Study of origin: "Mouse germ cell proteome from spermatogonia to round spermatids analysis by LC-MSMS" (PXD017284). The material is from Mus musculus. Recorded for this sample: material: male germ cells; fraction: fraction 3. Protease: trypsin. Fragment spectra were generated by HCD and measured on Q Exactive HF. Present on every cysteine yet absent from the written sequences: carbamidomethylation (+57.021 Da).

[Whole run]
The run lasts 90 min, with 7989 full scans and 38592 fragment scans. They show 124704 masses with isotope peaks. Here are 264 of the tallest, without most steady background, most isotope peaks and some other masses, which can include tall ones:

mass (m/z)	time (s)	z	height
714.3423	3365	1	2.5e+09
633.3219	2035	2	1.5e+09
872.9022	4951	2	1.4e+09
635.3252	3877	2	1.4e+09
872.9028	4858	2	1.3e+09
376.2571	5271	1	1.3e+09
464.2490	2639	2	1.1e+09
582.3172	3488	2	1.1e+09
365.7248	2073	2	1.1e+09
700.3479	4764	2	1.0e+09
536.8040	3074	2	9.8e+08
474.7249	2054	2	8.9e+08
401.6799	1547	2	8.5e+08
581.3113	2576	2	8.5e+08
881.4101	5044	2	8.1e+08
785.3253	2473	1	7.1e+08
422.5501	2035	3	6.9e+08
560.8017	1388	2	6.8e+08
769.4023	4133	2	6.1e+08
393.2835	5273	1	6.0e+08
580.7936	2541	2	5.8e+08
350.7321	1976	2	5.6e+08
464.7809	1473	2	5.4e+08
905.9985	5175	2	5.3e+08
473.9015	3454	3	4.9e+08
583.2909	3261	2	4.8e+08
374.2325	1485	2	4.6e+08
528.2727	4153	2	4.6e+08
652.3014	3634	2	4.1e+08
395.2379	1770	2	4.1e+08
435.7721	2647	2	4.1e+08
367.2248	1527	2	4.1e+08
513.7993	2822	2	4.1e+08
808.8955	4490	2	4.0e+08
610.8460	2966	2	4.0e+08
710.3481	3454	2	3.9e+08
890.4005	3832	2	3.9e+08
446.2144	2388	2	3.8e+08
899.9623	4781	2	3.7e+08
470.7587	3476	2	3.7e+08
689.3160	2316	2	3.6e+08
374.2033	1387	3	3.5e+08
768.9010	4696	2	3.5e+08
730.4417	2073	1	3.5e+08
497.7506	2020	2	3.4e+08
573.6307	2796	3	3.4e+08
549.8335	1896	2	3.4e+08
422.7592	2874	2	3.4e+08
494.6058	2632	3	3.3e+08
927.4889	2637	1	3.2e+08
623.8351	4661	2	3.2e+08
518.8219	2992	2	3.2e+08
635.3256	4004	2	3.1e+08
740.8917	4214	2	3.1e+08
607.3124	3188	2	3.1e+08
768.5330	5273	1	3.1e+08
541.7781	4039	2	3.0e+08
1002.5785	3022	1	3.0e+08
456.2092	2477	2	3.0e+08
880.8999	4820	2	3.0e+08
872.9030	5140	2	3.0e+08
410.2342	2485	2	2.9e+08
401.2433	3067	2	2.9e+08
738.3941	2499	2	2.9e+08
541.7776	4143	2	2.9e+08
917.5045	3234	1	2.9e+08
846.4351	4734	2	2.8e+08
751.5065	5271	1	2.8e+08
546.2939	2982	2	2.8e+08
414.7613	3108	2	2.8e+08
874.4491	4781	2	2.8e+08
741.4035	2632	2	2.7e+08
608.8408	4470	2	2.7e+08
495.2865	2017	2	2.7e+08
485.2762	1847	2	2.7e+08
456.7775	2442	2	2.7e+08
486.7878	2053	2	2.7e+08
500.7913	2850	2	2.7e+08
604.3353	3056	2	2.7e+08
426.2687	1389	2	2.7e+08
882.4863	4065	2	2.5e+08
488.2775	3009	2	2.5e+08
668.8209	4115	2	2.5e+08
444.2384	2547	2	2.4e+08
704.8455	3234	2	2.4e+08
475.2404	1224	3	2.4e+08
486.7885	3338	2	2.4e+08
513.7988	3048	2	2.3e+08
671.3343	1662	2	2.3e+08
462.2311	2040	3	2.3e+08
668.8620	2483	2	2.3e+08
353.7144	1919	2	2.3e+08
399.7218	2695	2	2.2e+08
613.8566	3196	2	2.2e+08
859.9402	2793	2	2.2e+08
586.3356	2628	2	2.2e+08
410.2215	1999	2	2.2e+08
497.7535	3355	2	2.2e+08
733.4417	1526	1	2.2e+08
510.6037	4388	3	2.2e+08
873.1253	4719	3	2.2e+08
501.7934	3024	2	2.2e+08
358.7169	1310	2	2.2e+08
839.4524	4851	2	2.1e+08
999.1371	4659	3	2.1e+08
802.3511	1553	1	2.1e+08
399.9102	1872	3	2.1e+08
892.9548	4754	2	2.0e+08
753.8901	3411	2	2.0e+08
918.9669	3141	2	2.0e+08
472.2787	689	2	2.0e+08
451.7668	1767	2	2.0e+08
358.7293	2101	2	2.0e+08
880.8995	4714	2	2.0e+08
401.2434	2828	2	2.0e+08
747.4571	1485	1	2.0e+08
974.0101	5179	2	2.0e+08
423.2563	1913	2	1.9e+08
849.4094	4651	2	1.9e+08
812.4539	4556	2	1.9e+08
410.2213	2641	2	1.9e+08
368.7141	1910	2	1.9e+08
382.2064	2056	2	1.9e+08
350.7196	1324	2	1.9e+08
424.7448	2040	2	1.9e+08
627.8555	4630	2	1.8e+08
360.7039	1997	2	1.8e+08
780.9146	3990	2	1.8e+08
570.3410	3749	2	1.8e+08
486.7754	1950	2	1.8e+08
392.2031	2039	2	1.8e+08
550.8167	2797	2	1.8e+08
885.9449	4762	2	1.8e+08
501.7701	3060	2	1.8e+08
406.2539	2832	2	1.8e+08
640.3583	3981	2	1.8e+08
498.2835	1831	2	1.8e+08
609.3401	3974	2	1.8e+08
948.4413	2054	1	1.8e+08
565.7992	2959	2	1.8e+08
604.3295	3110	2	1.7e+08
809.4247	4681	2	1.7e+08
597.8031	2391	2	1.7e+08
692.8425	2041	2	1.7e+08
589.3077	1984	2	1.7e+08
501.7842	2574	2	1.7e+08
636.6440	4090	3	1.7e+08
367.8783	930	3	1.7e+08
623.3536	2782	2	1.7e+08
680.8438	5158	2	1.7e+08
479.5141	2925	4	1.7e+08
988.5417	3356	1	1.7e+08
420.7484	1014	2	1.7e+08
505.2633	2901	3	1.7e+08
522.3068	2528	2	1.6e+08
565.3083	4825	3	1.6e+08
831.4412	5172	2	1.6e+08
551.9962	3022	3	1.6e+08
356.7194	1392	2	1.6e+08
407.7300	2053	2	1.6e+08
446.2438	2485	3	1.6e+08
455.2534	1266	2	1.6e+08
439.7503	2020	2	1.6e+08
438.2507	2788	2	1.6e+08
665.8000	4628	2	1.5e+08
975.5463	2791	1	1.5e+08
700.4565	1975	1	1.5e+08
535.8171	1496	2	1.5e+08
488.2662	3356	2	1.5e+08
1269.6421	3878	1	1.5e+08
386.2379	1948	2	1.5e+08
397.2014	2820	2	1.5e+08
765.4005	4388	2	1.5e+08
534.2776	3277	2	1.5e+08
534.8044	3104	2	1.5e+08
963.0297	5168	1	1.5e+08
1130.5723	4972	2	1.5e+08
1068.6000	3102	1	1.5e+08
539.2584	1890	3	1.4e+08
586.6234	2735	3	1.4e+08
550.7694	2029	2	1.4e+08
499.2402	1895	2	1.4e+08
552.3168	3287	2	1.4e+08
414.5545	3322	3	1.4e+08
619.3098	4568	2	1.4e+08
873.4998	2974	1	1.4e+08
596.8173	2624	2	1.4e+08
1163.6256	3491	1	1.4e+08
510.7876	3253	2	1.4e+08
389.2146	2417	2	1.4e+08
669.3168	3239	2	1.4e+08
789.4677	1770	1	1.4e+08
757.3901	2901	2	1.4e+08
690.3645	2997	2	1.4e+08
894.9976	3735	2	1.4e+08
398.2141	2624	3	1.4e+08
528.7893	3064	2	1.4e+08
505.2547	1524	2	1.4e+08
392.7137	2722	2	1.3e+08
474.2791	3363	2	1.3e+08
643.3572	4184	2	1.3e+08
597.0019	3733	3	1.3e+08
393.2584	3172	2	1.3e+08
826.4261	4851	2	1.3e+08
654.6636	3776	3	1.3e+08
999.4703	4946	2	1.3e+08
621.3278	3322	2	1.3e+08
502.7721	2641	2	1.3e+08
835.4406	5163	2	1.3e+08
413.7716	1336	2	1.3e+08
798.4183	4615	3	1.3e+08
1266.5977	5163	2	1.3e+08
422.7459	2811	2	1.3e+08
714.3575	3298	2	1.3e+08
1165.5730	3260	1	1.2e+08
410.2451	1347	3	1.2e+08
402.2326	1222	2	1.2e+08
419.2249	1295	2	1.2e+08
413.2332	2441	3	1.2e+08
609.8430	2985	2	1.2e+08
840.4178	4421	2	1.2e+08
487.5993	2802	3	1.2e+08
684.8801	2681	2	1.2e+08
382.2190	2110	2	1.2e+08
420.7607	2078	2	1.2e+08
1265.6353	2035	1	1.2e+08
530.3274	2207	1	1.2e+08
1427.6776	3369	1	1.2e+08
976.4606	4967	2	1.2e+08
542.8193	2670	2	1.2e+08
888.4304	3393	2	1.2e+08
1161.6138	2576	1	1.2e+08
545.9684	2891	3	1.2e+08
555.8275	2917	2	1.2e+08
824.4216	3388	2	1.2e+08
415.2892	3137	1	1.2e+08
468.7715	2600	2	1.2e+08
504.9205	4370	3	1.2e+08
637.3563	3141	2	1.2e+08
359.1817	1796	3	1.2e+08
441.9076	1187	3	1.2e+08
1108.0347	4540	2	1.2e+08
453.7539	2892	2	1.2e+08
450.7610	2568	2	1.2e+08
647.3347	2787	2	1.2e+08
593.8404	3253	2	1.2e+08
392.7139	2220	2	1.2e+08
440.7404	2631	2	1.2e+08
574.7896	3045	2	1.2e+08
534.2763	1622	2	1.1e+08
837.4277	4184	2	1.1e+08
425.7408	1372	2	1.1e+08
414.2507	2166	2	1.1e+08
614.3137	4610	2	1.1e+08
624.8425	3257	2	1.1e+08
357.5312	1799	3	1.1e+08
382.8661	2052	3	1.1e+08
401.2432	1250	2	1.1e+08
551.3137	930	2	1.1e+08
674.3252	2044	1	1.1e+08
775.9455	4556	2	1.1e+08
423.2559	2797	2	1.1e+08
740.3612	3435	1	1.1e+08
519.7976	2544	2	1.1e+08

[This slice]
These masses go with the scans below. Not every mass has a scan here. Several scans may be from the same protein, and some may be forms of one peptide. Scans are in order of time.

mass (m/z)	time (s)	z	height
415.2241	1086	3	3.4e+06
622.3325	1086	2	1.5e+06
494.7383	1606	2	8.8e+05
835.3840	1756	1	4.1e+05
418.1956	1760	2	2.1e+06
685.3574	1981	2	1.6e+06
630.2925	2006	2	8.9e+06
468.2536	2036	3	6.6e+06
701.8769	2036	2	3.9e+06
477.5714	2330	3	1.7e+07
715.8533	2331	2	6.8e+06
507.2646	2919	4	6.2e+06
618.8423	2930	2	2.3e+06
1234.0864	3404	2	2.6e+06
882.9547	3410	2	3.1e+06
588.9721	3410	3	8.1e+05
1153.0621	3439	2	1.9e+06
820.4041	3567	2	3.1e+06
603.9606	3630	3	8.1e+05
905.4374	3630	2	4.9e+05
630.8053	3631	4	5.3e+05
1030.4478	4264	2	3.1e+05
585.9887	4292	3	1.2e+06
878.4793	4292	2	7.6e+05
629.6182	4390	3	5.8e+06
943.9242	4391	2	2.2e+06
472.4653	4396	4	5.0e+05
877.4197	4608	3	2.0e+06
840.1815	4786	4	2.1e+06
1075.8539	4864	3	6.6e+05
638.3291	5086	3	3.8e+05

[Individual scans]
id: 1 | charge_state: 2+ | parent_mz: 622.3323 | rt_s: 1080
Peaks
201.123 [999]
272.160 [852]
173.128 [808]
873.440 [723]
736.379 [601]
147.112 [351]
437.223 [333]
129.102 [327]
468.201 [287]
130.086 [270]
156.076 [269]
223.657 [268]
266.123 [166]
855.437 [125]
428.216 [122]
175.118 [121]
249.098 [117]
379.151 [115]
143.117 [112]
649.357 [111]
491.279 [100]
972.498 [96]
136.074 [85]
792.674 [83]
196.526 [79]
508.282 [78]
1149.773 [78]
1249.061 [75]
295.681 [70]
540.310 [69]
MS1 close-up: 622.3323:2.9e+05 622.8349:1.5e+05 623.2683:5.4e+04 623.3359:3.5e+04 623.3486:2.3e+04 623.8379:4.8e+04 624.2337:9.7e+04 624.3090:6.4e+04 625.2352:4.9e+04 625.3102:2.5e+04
Top hit: SLAVHSGTTGSVK
Posterior probability: 99%
From: Serine/threonine/tyrosine-interacting protein (Styx, Q60969)
Explained peaks: 129.10 = y1-H2O | 130.09 = y1-NH3 | 147.11 = y1 | 173.13 = a2 | 201.12 = b2 | 272.16 = b3 | 428.22 = y9-H2O^2 | 437.22 = y9^2 | 491.28 = y5 | 508.28 = b5 | 736.38 = y8 | 855.44 = y9-H2O | 873.44 = y9 | 972.50 = y10

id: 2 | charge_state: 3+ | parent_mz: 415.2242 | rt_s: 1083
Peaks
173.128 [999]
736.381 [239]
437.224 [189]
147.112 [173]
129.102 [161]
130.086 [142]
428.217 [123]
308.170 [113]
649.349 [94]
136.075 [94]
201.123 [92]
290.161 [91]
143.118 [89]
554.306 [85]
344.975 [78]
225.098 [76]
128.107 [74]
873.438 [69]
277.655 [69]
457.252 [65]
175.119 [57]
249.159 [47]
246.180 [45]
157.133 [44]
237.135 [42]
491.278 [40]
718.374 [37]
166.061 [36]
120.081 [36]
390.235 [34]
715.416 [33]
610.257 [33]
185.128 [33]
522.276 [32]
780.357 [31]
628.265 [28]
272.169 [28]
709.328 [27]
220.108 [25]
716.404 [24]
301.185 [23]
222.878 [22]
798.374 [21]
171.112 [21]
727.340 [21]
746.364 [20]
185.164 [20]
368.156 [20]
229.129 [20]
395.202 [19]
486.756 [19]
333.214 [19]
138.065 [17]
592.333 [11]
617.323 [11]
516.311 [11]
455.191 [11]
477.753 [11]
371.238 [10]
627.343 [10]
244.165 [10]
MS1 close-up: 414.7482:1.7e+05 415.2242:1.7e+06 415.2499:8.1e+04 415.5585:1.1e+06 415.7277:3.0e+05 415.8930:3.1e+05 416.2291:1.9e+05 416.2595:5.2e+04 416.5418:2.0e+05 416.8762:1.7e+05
Same neutral mass as scan 1, at another charge and at about the same time. Shared peaks include that scan's b2, y1, y5, y8, y9 and y9^2.
Top hit: SLAVHSGTTGSVK
Posterior probability: 99%
From: Serine/threonine/tyrosine-interacting protein (Styx, Q60969)
Explained peaks: 129.10 = y1-H2O | 130.09 = y1-NH3 | 143.12 = int. AV-CO | 147.11 = y1 | 157.13 = int. LA-CO | 171.11 = int. AV | 173.13 = a2 | 185.13 = int. LA | 201.12 = b2 | 225.10 = int. HS | 237.14 = int. VH | 244.17 = a3 | 246.18 = y2 | 308.17 = int. AVH | 333.21 = y3 | 390.24 = y4 | 395.20 = int. AVHS | 428.22 = y9-H2O^2 | 437.22 = y9^2 | 477.75 = y10-H2O^2 | 486.76 = y10^2 | 491.28 = y5 | 522.28 = y11^2 | 592.33 = y6 | 649.35 = y7 | 718.37 = y8-H2O | 736.38 = y8 | 873.44 = y9

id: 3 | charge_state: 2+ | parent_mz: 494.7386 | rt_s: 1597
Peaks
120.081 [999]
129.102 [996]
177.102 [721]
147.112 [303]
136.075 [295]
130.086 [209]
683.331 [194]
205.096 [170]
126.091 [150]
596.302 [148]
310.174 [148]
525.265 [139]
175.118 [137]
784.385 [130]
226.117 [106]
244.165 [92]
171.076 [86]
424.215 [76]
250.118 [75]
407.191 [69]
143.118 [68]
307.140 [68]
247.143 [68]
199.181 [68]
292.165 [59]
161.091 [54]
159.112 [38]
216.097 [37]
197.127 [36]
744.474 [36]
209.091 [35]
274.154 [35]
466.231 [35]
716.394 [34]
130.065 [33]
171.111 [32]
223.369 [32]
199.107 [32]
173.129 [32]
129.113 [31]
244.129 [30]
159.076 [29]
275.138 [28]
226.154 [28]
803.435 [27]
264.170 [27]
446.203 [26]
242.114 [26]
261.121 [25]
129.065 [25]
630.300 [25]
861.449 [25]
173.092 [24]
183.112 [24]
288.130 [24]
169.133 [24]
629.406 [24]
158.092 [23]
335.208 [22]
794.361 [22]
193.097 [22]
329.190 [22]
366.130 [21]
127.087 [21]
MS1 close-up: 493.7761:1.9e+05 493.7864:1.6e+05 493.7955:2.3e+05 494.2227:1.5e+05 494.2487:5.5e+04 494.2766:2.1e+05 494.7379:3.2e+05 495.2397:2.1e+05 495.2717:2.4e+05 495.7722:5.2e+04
Top hit: GFTSATNYK
Posterior probability: 99%
From: Zinc finger protein 76 (Znf76, Q8BMU0)
Explained peaks: 120.08 = imm. F | 129.10 = y1-H2O | 130.09 = y1-NH3 | 136.08 = imm. Y | 147.11 = y1 | 159.08 = int. SA | 173.09 = int. AT | 177.10 = a2 | 205.10 = b2 | 216.10 = int. TN | 288.13 = b3-H2O | 292.17 = y2-H2O | 310.17 = y2 | 407.19 = y3-NH3 | 424.22 = y3 | 446.20 = b5-H2O | 466.23 = y8^2 | 525.27 = y4 | 596.30 = y5 | 683.33 = y6 | 784.39 = y7

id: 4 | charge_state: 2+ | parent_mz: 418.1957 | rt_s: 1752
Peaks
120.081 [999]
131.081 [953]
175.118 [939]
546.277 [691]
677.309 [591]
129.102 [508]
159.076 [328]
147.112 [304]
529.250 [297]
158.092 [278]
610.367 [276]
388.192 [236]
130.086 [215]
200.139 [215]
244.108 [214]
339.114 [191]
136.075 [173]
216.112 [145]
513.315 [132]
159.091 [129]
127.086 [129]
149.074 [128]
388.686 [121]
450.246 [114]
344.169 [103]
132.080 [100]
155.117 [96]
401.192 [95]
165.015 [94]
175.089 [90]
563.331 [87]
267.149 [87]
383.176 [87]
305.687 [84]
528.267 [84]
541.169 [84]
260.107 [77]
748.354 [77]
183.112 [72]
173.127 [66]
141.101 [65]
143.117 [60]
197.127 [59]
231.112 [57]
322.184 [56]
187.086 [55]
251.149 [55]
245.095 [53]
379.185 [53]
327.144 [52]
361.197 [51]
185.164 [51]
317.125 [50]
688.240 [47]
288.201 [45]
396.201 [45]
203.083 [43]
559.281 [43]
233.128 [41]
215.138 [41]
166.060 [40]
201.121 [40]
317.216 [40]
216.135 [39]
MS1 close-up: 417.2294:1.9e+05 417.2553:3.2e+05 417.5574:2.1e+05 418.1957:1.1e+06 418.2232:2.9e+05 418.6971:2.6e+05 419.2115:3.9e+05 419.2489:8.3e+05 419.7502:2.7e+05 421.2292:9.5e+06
Top hit: SAMQGWR
Posterior probability: 98%
From: Protein phosphatase 1G (Ppm1g, Q61074)
Explained peaks: 131.08 = a2 | 158.09 = y1-NH3 | 159.08 = b2 | 159.09 = imm. W | 175.09 = int. AM-CO | 175.12 = y1 | 203.08 = int. AM | 216.11 = int. GW-CO | 244.11 = int. GW | 260.11 = int. MQ | 317.13 = int. MQG | 344.17 = y2-NH3 | 361.20 = y2 | 401.19 = y3-NH3 | 528.27 = y4-H2O | 529.25 = y4-NH3 | 546.28 = y4 | 748.35 = y6

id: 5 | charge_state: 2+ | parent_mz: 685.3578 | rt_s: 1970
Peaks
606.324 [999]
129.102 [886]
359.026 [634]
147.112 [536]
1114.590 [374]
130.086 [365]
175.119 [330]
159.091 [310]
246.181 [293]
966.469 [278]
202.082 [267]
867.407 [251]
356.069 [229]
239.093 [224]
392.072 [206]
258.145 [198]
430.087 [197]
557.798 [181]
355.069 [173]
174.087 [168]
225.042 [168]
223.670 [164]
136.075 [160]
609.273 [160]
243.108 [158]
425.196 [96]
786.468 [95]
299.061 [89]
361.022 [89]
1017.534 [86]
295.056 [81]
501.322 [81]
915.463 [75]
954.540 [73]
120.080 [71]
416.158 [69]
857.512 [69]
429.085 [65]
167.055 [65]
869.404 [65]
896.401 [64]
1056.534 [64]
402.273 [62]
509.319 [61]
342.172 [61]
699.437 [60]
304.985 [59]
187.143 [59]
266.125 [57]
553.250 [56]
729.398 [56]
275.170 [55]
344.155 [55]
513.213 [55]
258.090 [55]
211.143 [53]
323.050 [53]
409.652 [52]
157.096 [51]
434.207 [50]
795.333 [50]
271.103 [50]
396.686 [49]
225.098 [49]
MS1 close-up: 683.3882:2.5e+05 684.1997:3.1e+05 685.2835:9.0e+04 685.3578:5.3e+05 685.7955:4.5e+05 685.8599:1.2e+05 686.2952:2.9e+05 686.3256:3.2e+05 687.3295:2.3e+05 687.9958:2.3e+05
Top hit: SAPPCASPTVGVVK
Posterior probability: 99%
From: C2 domain-containing protein 5 (C2cd5, Q7TPS5)
Explained peaks: 129.10 = y1-H2O | 130.09 = y1-NH3 | 147.11 = y1 | 246.18 = y2 | 258.15 = int. TVG | 402.27 = y4 | 416.16 = int. PCAS | 513.21 = b5 | 557.80 = y11^2 | 606.32 = y12^2 | 699.44 = y7 | 786.47 = y8 | 857.51 = y9 | 1017.53 = y10 | 1114.59 = y11

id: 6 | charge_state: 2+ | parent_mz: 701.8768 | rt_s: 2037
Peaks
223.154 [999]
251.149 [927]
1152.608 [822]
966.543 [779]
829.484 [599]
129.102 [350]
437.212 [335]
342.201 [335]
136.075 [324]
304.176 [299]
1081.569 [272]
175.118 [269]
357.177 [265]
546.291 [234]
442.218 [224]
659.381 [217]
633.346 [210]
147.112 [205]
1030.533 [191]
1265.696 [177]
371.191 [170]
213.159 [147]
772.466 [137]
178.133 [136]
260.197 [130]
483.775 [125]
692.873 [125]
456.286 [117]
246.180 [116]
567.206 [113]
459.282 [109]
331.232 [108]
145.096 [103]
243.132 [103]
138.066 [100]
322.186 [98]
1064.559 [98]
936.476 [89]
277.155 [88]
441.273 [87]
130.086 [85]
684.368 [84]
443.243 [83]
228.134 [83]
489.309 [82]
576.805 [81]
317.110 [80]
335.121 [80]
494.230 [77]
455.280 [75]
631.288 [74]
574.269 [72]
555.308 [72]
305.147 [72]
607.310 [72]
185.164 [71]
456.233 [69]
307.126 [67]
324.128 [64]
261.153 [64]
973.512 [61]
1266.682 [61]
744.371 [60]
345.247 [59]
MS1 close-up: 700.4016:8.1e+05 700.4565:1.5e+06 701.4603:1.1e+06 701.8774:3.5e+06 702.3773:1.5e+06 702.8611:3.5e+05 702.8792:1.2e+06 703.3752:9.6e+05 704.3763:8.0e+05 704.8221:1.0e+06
Top hit: HLADHGLLSGVQR
Posterior probability: 99%
From: Small ribosomal subunit protein uS14m (Mrps14, Q9CR88)
Explained peaks: 175.12 = y1 | 223.15 = a2 | 228.13 = int. VQ | 251.15 = b2 | 304.18 = b3-H2O | 322.19 = b3 | 324.13 = int. ADH | 437.21 = b4 | 483.78 = y9^2 | 546.29 = y5 | 574.27 = b5 | 576.81 = y11^2 | 631.29 = b6 | 633.35 = y12^2 | 659.38 = y6 | 692.87 = precursor-H2O^2 | 744.37 = b7 | 772.47 = y7 | 829.48 = y8 | 966.54 = y9 | 1081.57 = y10 | 1152.61 = y11 | 1265.70 = y12

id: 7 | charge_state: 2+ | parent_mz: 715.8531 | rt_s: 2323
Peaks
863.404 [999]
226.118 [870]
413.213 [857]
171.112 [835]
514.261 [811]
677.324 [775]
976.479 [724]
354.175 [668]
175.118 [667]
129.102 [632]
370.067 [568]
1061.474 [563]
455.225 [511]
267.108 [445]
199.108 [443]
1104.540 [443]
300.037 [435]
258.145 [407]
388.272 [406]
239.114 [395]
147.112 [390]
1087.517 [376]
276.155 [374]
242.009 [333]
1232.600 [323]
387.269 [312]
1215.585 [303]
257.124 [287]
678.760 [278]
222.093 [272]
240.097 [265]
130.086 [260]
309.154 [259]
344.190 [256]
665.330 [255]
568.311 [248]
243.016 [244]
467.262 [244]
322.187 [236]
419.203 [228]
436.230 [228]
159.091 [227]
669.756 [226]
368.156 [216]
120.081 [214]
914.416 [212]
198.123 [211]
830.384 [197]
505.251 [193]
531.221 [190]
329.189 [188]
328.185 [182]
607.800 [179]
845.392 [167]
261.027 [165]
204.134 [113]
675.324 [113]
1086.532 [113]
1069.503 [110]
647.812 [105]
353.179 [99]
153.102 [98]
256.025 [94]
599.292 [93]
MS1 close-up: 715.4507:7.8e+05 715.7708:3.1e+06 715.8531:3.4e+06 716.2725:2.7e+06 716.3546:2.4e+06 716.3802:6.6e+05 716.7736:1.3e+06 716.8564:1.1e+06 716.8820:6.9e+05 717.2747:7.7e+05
Top hit: TPQQLWYTHEK
Posterior probability: 99%
From: Nucleolar transcription factor 1 (Ubtf, P25976)
Explained peaks: 129.10 = y1-H2O | 130.09 = y1-NH3 | 147.11 = y1 | 159.09 = imm. W | 171.11 = a2 | 198.12 = int. PQ-CO | 199.11 = b2 | 226.12 = int. PQ | 239.11 = int. TH | 257.12 = int. QQ | 258.15 = y2-H2O | 267.11 = int. HE | 276.16 = y2 | 309.15 = b3-H2O | 354.18 = int. PQQ | 368.16 = int. THE | 413.21 = y3 | 455.23 = b4 | 467.26 = int. PQQL | 514.26 = y4 | 531.22 = int. YTHE | 568.31 = b5 | 607.80 = y9-H2O^2 | 665.33 = y10^2 | 677.32 = y5 | 845.39 = y6-H2O | 863.40 = y6 | 976.48 = y7 | 1086.53 = y8-H2O | 1087.52 = y8-NH3 | 1104.54 = y8 | 1215.59 = y9-NH3 | 1232.60 = y9

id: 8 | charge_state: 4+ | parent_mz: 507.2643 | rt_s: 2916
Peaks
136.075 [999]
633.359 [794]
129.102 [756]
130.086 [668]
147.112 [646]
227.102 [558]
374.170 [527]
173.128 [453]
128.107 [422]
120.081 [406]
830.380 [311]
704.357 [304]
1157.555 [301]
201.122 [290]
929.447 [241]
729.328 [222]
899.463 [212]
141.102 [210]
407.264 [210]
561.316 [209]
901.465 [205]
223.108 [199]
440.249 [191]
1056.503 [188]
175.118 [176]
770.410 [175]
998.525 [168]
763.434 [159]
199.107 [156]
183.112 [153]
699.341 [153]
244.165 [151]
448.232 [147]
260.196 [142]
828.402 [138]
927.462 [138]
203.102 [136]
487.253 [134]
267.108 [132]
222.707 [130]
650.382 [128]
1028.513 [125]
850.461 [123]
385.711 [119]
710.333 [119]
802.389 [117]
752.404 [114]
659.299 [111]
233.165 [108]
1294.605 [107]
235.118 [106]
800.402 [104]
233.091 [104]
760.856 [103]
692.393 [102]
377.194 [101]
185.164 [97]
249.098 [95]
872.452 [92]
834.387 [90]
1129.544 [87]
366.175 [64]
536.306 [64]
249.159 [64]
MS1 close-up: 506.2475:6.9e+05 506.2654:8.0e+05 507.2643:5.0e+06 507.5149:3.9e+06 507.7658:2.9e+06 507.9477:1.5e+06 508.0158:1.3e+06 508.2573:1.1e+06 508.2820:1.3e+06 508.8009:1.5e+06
Top hit: unidentified

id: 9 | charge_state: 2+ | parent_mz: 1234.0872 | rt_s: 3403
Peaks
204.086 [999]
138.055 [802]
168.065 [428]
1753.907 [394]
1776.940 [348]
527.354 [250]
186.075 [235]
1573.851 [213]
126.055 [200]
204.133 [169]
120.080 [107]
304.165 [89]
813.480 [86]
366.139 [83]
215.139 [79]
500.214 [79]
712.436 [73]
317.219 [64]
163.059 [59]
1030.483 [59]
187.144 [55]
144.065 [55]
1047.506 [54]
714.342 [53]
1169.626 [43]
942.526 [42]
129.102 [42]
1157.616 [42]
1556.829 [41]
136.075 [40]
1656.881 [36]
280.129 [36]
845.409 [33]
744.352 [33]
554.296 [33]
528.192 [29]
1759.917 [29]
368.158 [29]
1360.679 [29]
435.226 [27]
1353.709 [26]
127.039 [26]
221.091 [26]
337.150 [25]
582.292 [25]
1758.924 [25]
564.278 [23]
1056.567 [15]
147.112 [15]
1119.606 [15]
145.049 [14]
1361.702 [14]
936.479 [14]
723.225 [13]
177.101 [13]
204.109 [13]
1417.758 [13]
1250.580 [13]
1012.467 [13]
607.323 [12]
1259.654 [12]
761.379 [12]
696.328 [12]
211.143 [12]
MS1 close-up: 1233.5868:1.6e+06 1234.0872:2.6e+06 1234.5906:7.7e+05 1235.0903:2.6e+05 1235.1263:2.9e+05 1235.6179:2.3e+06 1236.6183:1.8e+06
Top hit: GVFITN(HexNAc2Hex3)ETGQPLIGK selected as M+1
Posterior probability: 90%
From: Lysosomal alpha-glucosidase (Gaa, P70699)
Explained peaks: 120.08 = imm. F | 129.10 = a2 | 138.06 = HexNAc fragment | 144.07 = HexNAc fragment | 147.11 = y1 | 168.07 = HexNAc-2H2O | 186.08 = HexNAc-H2O | 187.14 = int. IT-CO | 204.09 = HexNAc | 204.13 = y2 | 211.14 = int. PL | 215.14 = int. IT | 304.17 = b3 | 317.22 = y3 | 366.14 = HexHexNAc | 527.35 = y5 | 528.19 = Hex2HexNAc | 712.44 = y7 | 744.35 = b7-NH3 | 761.38 = b7 | 813.48 = y8 | 845.41 = b8-NH3 | 942.53 = y9 | 1030.48 = b10-NH3 | 1047.51 = b10 | 1056.57 = y10 | 1157.62 = y11 | 1353.71 = b13-NH3 | 1417.76 = y13 | 1573.85 = Y0 | 1776.94 = Y1

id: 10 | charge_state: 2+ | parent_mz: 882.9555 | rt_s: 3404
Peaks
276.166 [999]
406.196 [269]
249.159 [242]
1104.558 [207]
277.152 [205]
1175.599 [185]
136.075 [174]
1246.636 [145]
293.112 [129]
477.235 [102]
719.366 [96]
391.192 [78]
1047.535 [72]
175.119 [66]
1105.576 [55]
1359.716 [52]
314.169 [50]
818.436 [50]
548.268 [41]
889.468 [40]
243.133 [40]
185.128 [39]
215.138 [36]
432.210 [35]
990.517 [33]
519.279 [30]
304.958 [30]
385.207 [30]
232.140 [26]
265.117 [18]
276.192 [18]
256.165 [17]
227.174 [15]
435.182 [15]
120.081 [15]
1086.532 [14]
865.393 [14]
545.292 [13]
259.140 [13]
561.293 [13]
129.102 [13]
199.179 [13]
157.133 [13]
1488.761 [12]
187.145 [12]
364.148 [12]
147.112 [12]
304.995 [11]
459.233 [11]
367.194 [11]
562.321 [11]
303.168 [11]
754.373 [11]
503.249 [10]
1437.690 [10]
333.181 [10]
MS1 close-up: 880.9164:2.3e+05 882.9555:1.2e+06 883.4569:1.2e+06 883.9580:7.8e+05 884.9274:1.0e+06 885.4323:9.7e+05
Top hit: IYELAAGGTAVGTGLN(deam)TR
Posterior probability: 99%
From: Fumarate hydratase, mitochondrial (Fh, P97807)
Explained peaks: 136.08 = imm. Y | 157.13 = int. LA-CO | 175.12 = y1 | 185.13 = int. LA | 215.14 = int. EL-CO | 243.13 = int. EL | 249.16 = a2 | 256.17 = int. LAA | 259.14 = b2-H2O | 265.12 = int. YE-CO | 276.17 = y2 | 277.15 = b2 | 293.11 = int. YE | 314.17 = int. ELA | 385.21 = int. ELAA | 391.19 = y3 | 406.20 = b3 | 477.24 = int. YELA | 519.28 = b4 | 561.29 = y5 | 719.37 = y7 | 818.44 = y8 | 889.47 = y9 | 990.52 = y10 | 1047.54 = y11 | 1104.56 = y12 | 1175.60 = y13 | 1246.64 = y14 | 1359.72 = y15 | 1488.76 = y16

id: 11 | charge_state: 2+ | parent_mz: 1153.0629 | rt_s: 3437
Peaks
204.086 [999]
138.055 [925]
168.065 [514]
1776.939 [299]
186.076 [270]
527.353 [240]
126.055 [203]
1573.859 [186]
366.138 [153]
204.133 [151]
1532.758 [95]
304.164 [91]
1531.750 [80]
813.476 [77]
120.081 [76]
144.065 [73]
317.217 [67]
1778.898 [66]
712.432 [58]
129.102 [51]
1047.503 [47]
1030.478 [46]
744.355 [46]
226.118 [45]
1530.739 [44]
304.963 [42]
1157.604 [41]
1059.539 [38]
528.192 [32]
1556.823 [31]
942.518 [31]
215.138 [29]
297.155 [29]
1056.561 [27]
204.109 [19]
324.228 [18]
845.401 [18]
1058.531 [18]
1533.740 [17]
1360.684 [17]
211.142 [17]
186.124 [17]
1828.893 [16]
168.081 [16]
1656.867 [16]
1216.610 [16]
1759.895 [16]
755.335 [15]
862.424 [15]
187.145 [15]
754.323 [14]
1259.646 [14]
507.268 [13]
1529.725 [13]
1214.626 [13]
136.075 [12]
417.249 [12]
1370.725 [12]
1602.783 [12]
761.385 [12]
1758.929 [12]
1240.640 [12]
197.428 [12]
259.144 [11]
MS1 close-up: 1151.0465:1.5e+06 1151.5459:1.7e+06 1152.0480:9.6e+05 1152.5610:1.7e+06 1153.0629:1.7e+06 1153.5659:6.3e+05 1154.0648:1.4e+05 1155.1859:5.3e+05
Top hit: GVFITN(HexNAc2Hex2)ETGQPLIGK selected as M+1
Posterior probability: 90%
From: Lysosomal alpha-glucosidase (Gaa, P70699)
Explained peaks: 120.08 = imm. F | 129.10 = a2 | 138.06 = HexNAc fragment | 144.07 = HexNAc fragment | 168.07 = HexNAc-2H2O | 186.08 = HexNAc-H2O | 186.12 = y2-H2O | 187.15 = int. IT-CO | 204.09 = HexNAc | 204.13 = y2 | 211.14 = int. PL | 215.14 = int. IT | 226.12 = int. QP | 304.16 = b3 | 317.22 = y3 | 324.23 = int. PLI | 366.14 = HexHexNAc | 417.25 = b4 | 527.35 = y5 | 528.19 = Hex2HexNAc | 712.43 = y7 | 744.36 = b7-NH3 | 761.39 = b7 | 813.48 = y8 | 845.40 = b8-NH3 | 862.42 = b8 | 942.52 = y9 | 1030.48 = b10-NH3 | 1047.50 = b10 | 1056.56 = y10 | 1157.60 = y11 | 1370.73 = b13 | 1573.86 = Y0 | 1776.94 = Y1

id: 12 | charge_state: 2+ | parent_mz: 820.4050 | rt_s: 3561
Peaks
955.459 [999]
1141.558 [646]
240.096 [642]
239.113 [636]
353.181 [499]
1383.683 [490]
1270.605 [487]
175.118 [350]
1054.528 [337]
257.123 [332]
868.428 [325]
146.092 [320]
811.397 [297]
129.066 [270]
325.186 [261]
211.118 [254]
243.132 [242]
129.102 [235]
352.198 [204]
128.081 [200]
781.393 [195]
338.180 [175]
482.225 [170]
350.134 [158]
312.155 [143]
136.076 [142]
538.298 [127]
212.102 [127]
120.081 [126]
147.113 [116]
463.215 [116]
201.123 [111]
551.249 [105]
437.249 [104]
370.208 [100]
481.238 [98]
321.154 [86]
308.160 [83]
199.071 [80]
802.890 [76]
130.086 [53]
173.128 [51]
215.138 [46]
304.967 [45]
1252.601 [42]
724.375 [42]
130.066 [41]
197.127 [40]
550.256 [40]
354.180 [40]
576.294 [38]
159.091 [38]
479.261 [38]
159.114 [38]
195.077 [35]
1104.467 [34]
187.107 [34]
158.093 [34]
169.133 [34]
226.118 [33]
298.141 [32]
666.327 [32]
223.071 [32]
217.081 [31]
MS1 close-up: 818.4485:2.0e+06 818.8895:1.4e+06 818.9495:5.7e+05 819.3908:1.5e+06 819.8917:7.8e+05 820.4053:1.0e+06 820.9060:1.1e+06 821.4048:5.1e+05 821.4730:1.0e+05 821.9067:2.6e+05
Top hit: QQLESVSSGWTVYR
Posterior probability: 99%
From: Integrator complex subunit 7 (Ints7, Q7TQK1)
Explained peaks: 136.08 = imm. Y | 158.09 = y1-NH3 | 159.09 = imm. W | 159.11 = int. SV-CO | 173.13 = int. TV-CO | 175.12 = y1 | 187.11 = int. SV | 199.07 = int. ES-H2O | 201.12 = int. TV | 215.14 = int. LE-CO | 217.08 = int. ES | 239.11 = b2-H2O | 240.10 = b2-NH3 | 243.13 = int. LE | 257.12 = b2 | 321.15 = y2-NH3 | 338.18 = y2 | 352.20 = b3-H2O | 353.18 = b3-NH3 | 370.21 = b3 | 437.25 = y3 | 481.24 = b4-H2O | 482.23 = b4-NH3 | 538.30 = y4 | 724.38 = y5 | 781.39 = y6 | 811.40 = precursor-H2O^2 | 868.43 = y7 | 955.46 = y8 | 1054.53 = y9 | 1141.56 = y10 | 1252.60 = y11-H2O | 1270.61 = y11 | 1383.68 = y12

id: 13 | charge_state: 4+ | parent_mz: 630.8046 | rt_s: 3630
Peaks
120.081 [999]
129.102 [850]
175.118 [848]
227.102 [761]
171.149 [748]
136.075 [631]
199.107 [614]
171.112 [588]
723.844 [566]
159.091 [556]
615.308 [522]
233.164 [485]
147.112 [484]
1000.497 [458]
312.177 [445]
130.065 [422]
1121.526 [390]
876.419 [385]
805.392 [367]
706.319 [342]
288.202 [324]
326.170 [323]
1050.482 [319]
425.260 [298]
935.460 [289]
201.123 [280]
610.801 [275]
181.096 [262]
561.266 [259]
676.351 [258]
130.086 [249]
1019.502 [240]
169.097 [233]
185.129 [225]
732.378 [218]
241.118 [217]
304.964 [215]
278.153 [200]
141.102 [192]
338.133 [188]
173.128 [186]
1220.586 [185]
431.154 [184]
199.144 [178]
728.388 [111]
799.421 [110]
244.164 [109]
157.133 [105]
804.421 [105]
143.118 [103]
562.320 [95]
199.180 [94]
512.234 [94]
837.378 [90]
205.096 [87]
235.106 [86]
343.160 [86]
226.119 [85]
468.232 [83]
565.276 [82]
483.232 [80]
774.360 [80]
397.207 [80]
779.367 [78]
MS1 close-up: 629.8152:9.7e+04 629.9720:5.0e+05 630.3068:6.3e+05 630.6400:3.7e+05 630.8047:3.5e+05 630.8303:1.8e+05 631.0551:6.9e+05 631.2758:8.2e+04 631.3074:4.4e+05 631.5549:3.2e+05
Top hit: KFDEWVAPTPEVADMQNHLHR
Posterior probability: 99%
From: Activating signal cointegrator 1 complex subunit 2 (Ascc2, Q91WR3)
Explained peaks: 120.08 = imm. F | 159.09 = imm. W | 175.12 = y1 | 312.18 = y2 | 326.17 = int. PEV | 397.21 = int. PEVA | 425.26 = y3 | 431.15 = int. DEW | 468.23 = y7^2 | 512.23 = int. PEVAD | 561.27 = y9^2 | 562.32 = y4 | 610.80 = y10^2 | 676.35 = y5 | 706.32 = b5 | 723.84 = y12^2 | 774.36 = y13^2 | 804.42 = y6 | 805.39 = b6 | 876.42 = b7 | 935.46 = y7 | 1050.48 = y8 | 1121.53 = y9 | 1220.59 = y10

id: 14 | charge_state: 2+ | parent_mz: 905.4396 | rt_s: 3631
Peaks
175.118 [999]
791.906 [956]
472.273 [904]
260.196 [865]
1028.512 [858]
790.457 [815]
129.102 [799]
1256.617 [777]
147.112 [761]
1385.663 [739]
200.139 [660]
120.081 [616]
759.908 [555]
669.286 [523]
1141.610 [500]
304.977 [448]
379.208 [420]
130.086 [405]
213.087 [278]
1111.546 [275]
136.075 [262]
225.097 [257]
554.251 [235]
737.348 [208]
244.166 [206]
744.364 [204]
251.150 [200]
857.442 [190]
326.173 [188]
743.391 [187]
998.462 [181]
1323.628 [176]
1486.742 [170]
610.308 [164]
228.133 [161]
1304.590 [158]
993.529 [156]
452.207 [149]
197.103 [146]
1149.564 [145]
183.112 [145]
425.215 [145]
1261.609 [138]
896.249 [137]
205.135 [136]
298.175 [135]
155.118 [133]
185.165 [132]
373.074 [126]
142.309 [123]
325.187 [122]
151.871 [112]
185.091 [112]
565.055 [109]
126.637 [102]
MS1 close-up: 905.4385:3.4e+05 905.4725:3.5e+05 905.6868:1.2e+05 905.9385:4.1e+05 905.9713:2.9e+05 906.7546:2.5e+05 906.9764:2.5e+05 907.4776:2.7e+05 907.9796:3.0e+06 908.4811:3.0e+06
Top hit: ISSHEDLGNLTTYGFR
Posterior probability: 99%
From: PMS1 homolog 1, mismatch repair system component (Pms1, Q8K119)
Explained peaks: 120.08 = imm. F | 136.08 = imm. Y | 175.12 = y1 | 183.11 = b2-H2O | 379.21 = y3 | 425.22 = b4 | 554.25 = b5 | 669.29 = b6 | 744.36 = y6 | 857.44 = y7 | 1028.51 = y9 | 1141.61 = y10 | 1149.56 = b11-H2O | 1256.62 = y11 | 1385.66 = y12

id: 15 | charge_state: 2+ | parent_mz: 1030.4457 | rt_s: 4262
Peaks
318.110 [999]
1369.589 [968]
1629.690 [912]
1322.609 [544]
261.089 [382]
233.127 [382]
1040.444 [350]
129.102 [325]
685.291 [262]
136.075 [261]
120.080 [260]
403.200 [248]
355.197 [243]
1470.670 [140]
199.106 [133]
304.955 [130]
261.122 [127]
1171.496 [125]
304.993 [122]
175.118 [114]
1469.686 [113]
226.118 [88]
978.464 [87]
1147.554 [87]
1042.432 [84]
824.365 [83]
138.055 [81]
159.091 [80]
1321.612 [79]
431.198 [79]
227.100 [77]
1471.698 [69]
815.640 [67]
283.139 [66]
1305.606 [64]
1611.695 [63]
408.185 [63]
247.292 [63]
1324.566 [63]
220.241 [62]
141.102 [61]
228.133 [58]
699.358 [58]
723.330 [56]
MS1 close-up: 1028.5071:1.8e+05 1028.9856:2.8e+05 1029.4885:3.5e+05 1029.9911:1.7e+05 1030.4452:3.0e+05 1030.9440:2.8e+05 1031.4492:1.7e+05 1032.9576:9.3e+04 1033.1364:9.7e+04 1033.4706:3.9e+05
Top hit: MEGLPYPTMSETMAVCSR
Posterior probability: 99%
From: Origin recognition complex subunit 1 (Orc1, Q9Z1N2)
Explained peaks: 136.08 = imm. Y | 175.12 = y1 | 199.11 = int. PT | 233.13 = int. PY-CO | 261.09 = b2 | 261.12 = int. PY | 318.11 = b3 | 403.20 = a4 | 431.20 = b4 | 685.29 = y12^2 | 723.33 = y6 | 824.37 = y7 | 1040.44 = y9 | 1171.50 = y10 | 1369.59 = y12 | 1611.70 = y14-H2O | 1629.69 = y14

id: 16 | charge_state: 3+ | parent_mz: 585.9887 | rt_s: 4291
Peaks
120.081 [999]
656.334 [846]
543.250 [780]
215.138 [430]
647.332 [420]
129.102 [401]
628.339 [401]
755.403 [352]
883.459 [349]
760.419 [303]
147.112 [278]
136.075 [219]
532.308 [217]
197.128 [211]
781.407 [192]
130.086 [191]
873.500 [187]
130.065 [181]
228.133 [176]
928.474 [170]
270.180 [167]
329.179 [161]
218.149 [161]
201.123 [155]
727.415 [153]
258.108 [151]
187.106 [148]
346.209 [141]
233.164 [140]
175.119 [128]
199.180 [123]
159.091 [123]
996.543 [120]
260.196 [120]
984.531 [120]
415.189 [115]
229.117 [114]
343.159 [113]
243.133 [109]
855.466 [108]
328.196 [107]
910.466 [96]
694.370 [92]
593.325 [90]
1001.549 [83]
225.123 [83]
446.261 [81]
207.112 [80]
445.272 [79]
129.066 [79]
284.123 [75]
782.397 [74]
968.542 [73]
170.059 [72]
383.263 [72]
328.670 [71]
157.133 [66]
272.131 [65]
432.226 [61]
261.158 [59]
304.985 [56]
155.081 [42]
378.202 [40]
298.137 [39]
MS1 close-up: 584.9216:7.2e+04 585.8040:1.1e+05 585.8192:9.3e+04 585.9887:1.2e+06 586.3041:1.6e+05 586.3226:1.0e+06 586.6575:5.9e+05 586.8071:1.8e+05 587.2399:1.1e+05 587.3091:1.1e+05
Top hit: REEQIVQLLN(deam)SVQAK
Posterior probability: 99%
From: ATP-dependent DNA/RNA helicase DHX36 (Dhx36, Q8VHK9)
Explained peaks: 129.10 = y1-H2O | 130.09 = y1-NH3 | 147.11 = y1 | 187.11 = int. SV | 201.12 = y2-NH3 | 218.15 = y2 | 228.13 = int. VQ | 229.12 = int. LN(deam) | 258.11 = int. EQ | 272.13 = b4^2 | 328.20 = y3-H2O | 328.67 = b5^2 | 329.18 = y3-NH3 | 346.21 = y3 | 378.20 = b6^2 | 415.19 = b3 | 445.27 = y4 | 532.31 = y5 | 543.25 = b4 | 628.34 = a5 | 647.33 = y6 | 656.33 = b5 | 755.40 = b6 | 760.42 = y7 | 855.47 = a7 | 873.50 = y8 | 883.46 = b7 | 968.54 = a8 | 984.53 = y9-NH3 | 996.54 = b8 | 1001.55 = y9

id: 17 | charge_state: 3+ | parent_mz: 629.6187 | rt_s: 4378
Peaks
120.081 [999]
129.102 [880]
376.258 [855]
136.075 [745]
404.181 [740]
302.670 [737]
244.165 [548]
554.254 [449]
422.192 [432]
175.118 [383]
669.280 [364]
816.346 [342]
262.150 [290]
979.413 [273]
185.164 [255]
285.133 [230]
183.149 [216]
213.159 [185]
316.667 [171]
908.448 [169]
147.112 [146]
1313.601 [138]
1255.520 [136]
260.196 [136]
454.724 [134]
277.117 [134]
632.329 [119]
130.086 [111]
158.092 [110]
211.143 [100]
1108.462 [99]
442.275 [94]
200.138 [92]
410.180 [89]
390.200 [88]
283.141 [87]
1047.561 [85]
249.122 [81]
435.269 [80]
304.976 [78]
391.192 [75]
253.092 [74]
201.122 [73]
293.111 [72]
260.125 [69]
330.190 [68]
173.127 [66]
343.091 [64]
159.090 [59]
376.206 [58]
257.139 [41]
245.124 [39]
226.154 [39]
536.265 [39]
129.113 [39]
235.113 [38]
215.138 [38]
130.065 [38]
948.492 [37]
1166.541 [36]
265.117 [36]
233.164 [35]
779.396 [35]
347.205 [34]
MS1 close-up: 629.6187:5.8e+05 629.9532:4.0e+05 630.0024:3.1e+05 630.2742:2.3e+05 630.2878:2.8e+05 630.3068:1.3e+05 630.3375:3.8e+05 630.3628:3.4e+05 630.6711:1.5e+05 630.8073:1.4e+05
Top hit: HFHPLFEYFDYESR
Posterior probability: 99%
From: Vacuolar protein sorting-associated protein 35 (Vps35, Q9EQH3)
Explained peaks: 120.08 = imm. F | 129.11 = imm. R | 136.08 = imm. Y | 158.09 = y1-NH3 | 175.12 = y1 | 183.15 = int. PL-CO | 211.14 = int. PL | 245.12 = y2-NH3 | 249.12 = int. FE-CO | 257.14 = a2 | 260.13 = b4^2 | 262.15 = y2 | 265.12 = int. EY-CO | 277.12 = int. FE | 285.13 = b2 | 293.11 = int. EY | 316.67 = b5^2 | 390.20 = b6^2 | 391.19 = y3 | 404.18 = b3-H2O | 422.19 = b3 | 454.72 = b7^2 | 554.25 = y4 | 632.33 = b5 | 669.28 = y5 | 779.40 = b6 | 816.35 = y6 | 908.45 = b7 | 979.41 = y7 | 1108.46 = y8 | 1255.52 = y9

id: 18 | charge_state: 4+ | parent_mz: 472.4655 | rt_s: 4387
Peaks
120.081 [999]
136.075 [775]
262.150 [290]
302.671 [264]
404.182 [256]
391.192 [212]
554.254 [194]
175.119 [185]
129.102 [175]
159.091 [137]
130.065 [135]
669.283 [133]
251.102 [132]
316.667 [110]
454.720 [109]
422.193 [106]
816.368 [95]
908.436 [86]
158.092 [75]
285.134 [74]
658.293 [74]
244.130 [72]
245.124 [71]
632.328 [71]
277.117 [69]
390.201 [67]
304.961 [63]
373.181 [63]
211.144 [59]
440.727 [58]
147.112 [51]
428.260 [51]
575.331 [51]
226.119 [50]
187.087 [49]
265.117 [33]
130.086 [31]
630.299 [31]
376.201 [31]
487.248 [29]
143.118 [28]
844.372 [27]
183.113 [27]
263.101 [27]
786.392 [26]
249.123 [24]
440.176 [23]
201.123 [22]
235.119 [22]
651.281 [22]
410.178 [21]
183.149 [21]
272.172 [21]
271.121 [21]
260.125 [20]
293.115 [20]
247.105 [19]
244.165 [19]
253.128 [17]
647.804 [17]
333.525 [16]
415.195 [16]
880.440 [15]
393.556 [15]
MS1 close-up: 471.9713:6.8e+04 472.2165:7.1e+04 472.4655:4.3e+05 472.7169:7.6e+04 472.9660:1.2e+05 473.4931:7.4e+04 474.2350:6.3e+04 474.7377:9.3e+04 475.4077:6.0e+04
Same neutral mass as scan 17, at another charge and at about the same time. Recurring here: that scan's b6^2, b7, b7^2, y1, y2, y3, y4 and y5.
Top hit: HFHPLFEYFDYESR
Posterior probability: 99%
From: Vacuolar protein sorting-associated protein 35 (Vps35, Q9EQH3)
Explained peaks: 120.08 = imm. F | 136.08 = imm. Y | 158.09 = y1-NH3 | 175.12 = y1 | 183.15 = int. PL-CO | 211.14 = int. PL | 235.12 = int. HP | 245.12 = y2-NH3 | 249.12 = int. FE-CO | 260.13 = b4^2 | 262.15 = y2 | 263.10 = int. FD | 277.12 = int. FE | 285.13 = b2 | 316.67 = b5^2 | 373.18 = y3-H2O | 390.20 = b6^2 | 391.19 = y3 | 404.18 = b3-H2O | 422.19 = b3 | 454.72 = b7^2 | 554.25 = y4 | 632.33 = b5 | 658.29 = b10-H2O^2 | 669.28 = y5 | 880.44 = a7 | 908.44 = b7

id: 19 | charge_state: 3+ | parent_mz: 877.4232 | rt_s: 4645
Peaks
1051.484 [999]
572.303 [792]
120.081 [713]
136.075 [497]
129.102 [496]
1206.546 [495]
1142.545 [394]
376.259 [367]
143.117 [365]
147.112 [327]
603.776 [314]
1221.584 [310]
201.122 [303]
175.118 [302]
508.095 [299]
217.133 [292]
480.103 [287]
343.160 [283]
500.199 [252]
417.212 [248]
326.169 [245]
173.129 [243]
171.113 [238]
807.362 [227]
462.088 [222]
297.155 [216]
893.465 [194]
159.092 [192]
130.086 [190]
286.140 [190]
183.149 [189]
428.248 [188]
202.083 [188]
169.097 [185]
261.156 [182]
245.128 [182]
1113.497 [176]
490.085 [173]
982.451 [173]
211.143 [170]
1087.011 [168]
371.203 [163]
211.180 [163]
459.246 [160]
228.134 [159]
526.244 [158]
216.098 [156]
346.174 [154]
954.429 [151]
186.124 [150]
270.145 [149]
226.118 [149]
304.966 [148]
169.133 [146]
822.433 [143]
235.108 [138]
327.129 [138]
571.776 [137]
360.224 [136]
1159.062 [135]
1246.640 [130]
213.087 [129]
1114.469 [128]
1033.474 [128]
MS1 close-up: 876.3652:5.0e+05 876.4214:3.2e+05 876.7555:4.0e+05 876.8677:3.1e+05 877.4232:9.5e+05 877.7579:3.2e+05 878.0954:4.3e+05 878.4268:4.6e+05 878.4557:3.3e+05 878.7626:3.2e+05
Top hit: VSQPSGEEPALSNLGLPFSSFDHSK
Posterior probability: 90%
From: Polycomb group RING finger protein 1 (Pcgf1, Q8R023)
Explained peaks: 120.08 = imm. F | 129.10 = y1-H2O | 130.09 = y1-NH3 | 147.11 = y1 | 169.10 = b2-H2O | 235.11 = y4-NH3^2 | 297.16 = b3-H2O | 371.20 = y3 | 428.25 = int. LSNL | 500.20 = int. PSGEE | 526.24 = y9^2 | 807.36 = y7 | 954.43 = y8 | 982.45 = b10 | 1033.47 = y9-H2O | 1051.48 = y9 | 1221.58 = y11

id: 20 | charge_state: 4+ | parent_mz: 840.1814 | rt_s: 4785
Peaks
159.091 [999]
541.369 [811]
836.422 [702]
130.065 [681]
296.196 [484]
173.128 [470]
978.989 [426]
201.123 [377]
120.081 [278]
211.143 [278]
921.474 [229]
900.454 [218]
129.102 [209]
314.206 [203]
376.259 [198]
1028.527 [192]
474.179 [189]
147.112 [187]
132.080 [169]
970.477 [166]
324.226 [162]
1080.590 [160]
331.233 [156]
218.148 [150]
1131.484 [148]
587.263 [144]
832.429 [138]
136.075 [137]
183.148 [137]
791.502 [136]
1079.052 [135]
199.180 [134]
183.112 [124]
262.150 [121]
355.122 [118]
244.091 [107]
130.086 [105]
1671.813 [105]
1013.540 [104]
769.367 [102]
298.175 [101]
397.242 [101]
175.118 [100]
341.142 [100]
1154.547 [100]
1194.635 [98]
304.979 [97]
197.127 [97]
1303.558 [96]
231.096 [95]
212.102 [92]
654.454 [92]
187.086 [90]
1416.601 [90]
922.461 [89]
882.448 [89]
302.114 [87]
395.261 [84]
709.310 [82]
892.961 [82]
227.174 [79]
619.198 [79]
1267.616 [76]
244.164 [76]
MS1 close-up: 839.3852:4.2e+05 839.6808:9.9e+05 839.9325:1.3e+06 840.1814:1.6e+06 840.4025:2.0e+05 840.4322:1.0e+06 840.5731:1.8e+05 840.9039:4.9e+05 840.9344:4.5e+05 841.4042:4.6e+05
Top hit: LSLLTEQDLWTVN(deam)GLPNEHNSSDHLPLLAK selected as M+2
Posterior probability: 90%
From: Protein angel homolog 2 (Angel2, Q8K1C0)
Explained peaks: 129.10 = y1-H2O | 130.09 = y1-NH3 | 147.11 = y1 | 159.09 = imm. W | 173.13 = a2 | 183.11 = b2-H2O | 183.15 = int. LP-CO | 199.18 = int. LL-CO | 201.12 = b2 | 211.14 = int. LP | 212.10 = int. PN | 218.15 = y2 | 227.17 = int. LL | 231.10 = int. TE | 244.09 = int. QD | 296.20 = b3-H2O | 314.21 = b3 | 324.23 = int. LPL | 331.23 = y3 | 341.14 = int. PNE | 395.26 = int. PLLA | 474.18 = int. TEQD | 541.37 = y5 | 654.45 = y6 | 791.50 = y7 | 836.42 = y15^2 | 882.45 = b8-H2O | 892.96 = y16^2 | 900.45 = b8 | 921.47 = y17^2 | 970.48 = y18-NH3^2 | 978.99 = y18^2 | 1013.54 = b9 | 1028.53 = y19^2 | 1079.05 = y20^2 | 1080.59 = y10 | 1194.64 = y11 | 1671.81 = y15

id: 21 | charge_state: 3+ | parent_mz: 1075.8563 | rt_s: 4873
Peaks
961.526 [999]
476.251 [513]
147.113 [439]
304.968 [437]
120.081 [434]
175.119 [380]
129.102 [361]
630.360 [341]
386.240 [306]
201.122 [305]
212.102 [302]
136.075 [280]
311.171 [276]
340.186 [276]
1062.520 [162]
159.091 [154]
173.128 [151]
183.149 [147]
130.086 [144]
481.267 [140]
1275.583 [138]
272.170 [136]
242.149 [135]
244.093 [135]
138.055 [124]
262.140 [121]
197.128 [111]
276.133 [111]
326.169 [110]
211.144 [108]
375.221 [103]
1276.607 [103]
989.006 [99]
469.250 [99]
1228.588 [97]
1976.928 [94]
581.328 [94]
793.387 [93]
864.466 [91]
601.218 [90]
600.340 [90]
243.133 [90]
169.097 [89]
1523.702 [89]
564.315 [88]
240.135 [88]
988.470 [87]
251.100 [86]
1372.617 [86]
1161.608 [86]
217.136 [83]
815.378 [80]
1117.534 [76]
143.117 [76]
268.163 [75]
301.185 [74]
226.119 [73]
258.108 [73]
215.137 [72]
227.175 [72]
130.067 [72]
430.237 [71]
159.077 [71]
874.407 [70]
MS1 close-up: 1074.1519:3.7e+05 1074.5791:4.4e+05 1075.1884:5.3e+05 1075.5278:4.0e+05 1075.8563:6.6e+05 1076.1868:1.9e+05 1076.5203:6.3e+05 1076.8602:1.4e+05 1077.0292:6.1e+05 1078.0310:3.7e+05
Top hit: ASTDNEELLQFPLELCSDSLPPHPFPAAK selected as M+2
Posterior probability: 90%
From: C2 domain-containing protein 5 (C2cd5, Q7TPS5)
Explained peaks: 120.08 = imm. F | 129.10 = y1-H2O | 130.09 = y1-NH3 | 147.11 = y1 | 159.08 = b2 | 201.12 = y2-NH3 | 240.14 = int. PAA | 340.19 = int. PLE | 386.24 = y4 | 481.27 = y9^2 | 581.33 = y11^2 | 630.36 = y6 | 864.47 = y8 | 961.53 = y9

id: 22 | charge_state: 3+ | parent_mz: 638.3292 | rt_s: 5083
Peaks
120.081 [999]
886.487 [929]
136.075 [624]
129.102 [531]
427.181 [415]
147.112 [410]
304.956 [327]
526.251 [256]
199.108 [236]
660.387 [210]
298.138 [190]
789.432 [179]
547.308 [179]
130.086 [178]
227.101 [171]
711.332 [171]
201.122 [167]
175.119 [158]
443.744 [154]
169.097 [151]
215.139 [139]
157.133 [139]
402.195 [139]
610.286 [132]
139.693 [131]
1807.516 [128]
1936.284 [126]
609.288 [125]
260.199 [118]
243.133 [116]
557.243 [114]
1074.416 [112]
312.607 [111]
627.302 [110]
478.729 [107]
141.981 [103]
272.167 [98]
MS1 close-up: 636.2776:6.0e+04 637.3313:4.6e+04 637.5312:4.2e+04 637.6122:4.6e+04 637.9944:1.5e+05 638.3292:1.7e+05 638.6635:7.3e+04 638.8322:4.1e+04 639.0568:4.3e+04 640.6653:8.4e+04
Top hit: LASFYEMAIPELESAIK selected as M+1
Posterior probability: 90%
From: Activating signal cointegrator 1 complex subunit 2 (Ascc2, Q91WR3)
Explained peaks: 120.08 = imm. F | 129.10 = y1-H2O | 130.09 = y1-NH3 | 136.08 = imm. Y | 147.11 = y1 | 157.13 = a2 | 199.11 = int. PE-CO | 201.12 = y4-NH3^2 | 215.14 = int. EL-CO | 227.10 = int. PE | 243.13 = int. EL | 260.20 = y2 | 443.74 = y8^2 | 547.31 = y5 | 660.39 = y6 | 711.33 = b6 | 789.43 = y7 | 886.49 = y8

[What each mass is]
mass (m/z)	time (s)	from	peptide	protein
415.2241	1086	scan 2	SLAVHSGTTGSVK	Styx
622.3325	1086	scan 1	SLAVHSGTTGSVK	Styx
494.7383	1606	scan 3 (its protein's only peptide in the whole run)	GFTSATNYK	Znf76 (rests on one peptide)
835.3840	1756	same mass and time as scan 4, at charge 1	SAMQGWR	Ppm1g
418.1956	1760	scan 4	SAMQGWR	Ppm1g
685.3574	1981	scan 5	SAPPCASPTVGVVK	C2cd5
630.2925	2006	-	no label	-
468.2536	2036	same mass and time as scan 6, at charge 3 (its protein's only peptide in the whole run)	HLADHGLLSGVQR	Mrps14 (rests on one peptide)
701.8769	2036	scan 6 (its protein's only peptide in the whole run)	HLADHGLLSGVQR	Mrps14 (rests on one peptide)
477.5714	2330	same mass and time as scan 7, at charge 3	TPQQLWYTHEK	Ubtf
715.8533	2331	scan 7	TPQQLWYTHEK	Ubtf
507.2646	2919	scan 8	no label	-
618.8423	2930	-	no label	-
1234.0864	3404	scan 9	GVFITN(HexNAc2Hex3)ETGQPLIGK selected as M+1	Gaa
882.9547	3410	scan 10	IYELAAGGTAVGTGLN(deam)TR	Fh
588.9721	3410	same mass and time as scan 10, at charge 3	IYELAAGGTAVGTGLN(deam)TR	Fh
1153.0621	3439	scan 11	GVFITN(HexNAc2Hex2)ETGQPLIGK selected as M+1	Gaa
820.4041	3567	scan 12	QQLESVSSGWTVYR	Ints7
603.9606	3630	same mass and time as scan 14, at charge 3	ISSHEDLGNLTTYGFR	Pms1
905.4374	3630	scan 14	ISSHEDLGNLTTYGFR	Pms1
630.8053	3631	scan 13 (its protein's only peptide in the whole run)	KFDEWVAPTPEVADMQNHLHR	Ascc2 (rests on one peptide)
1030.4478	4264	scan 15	MEGLPYPTMSETMAVCSR	Orc1
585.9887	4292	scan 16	REEQIVQLLN(deam)SVQAK	Dhx36
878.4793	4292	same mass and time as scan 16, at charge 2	REEQIVQLLN(deam)SVQAK	Dhx36
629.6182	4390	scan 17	HFHPLFEYFDYESR	Vps35
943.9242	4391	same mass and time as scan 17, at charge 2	HFHPLFEYFDYESR	Vps35
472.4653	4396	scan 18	HFHPLFEYFDYESR	Vps35
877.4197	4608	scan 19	VSQPSGEEPALSNLGLPFSSFDHSK	Pcgf1
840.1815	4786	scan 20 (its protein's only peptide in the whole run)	LSLLTEQDLWTVN(deam)GLPNEHNSSDHLPLLAK selected as M+2	Angel2 (rests on one peptide)
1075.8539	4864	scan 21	ASTDNEELLQFPLELCSDSLPPHPFPAAK selected as M+2	C2cd5
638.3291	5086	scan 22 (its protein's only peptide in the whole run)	LASFYEMAIPELESAIK selected as M+1	Ascc2 (rests on one peptide)

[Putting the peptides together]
- Scans 5 and 21: 2 peptides of C2 domain-containing protein 5 (C2cd5, Q7TPS5). These scans cover residues 816-844 and 880-893 of its 1016 residues.
- Scans 13 and 22: 2 peptides of Activating signal cointegrator 1 complex subunit 2 (Ascc2, Q91WR3). These scans cover residues 101-121 and 279-295 of its 749 residues.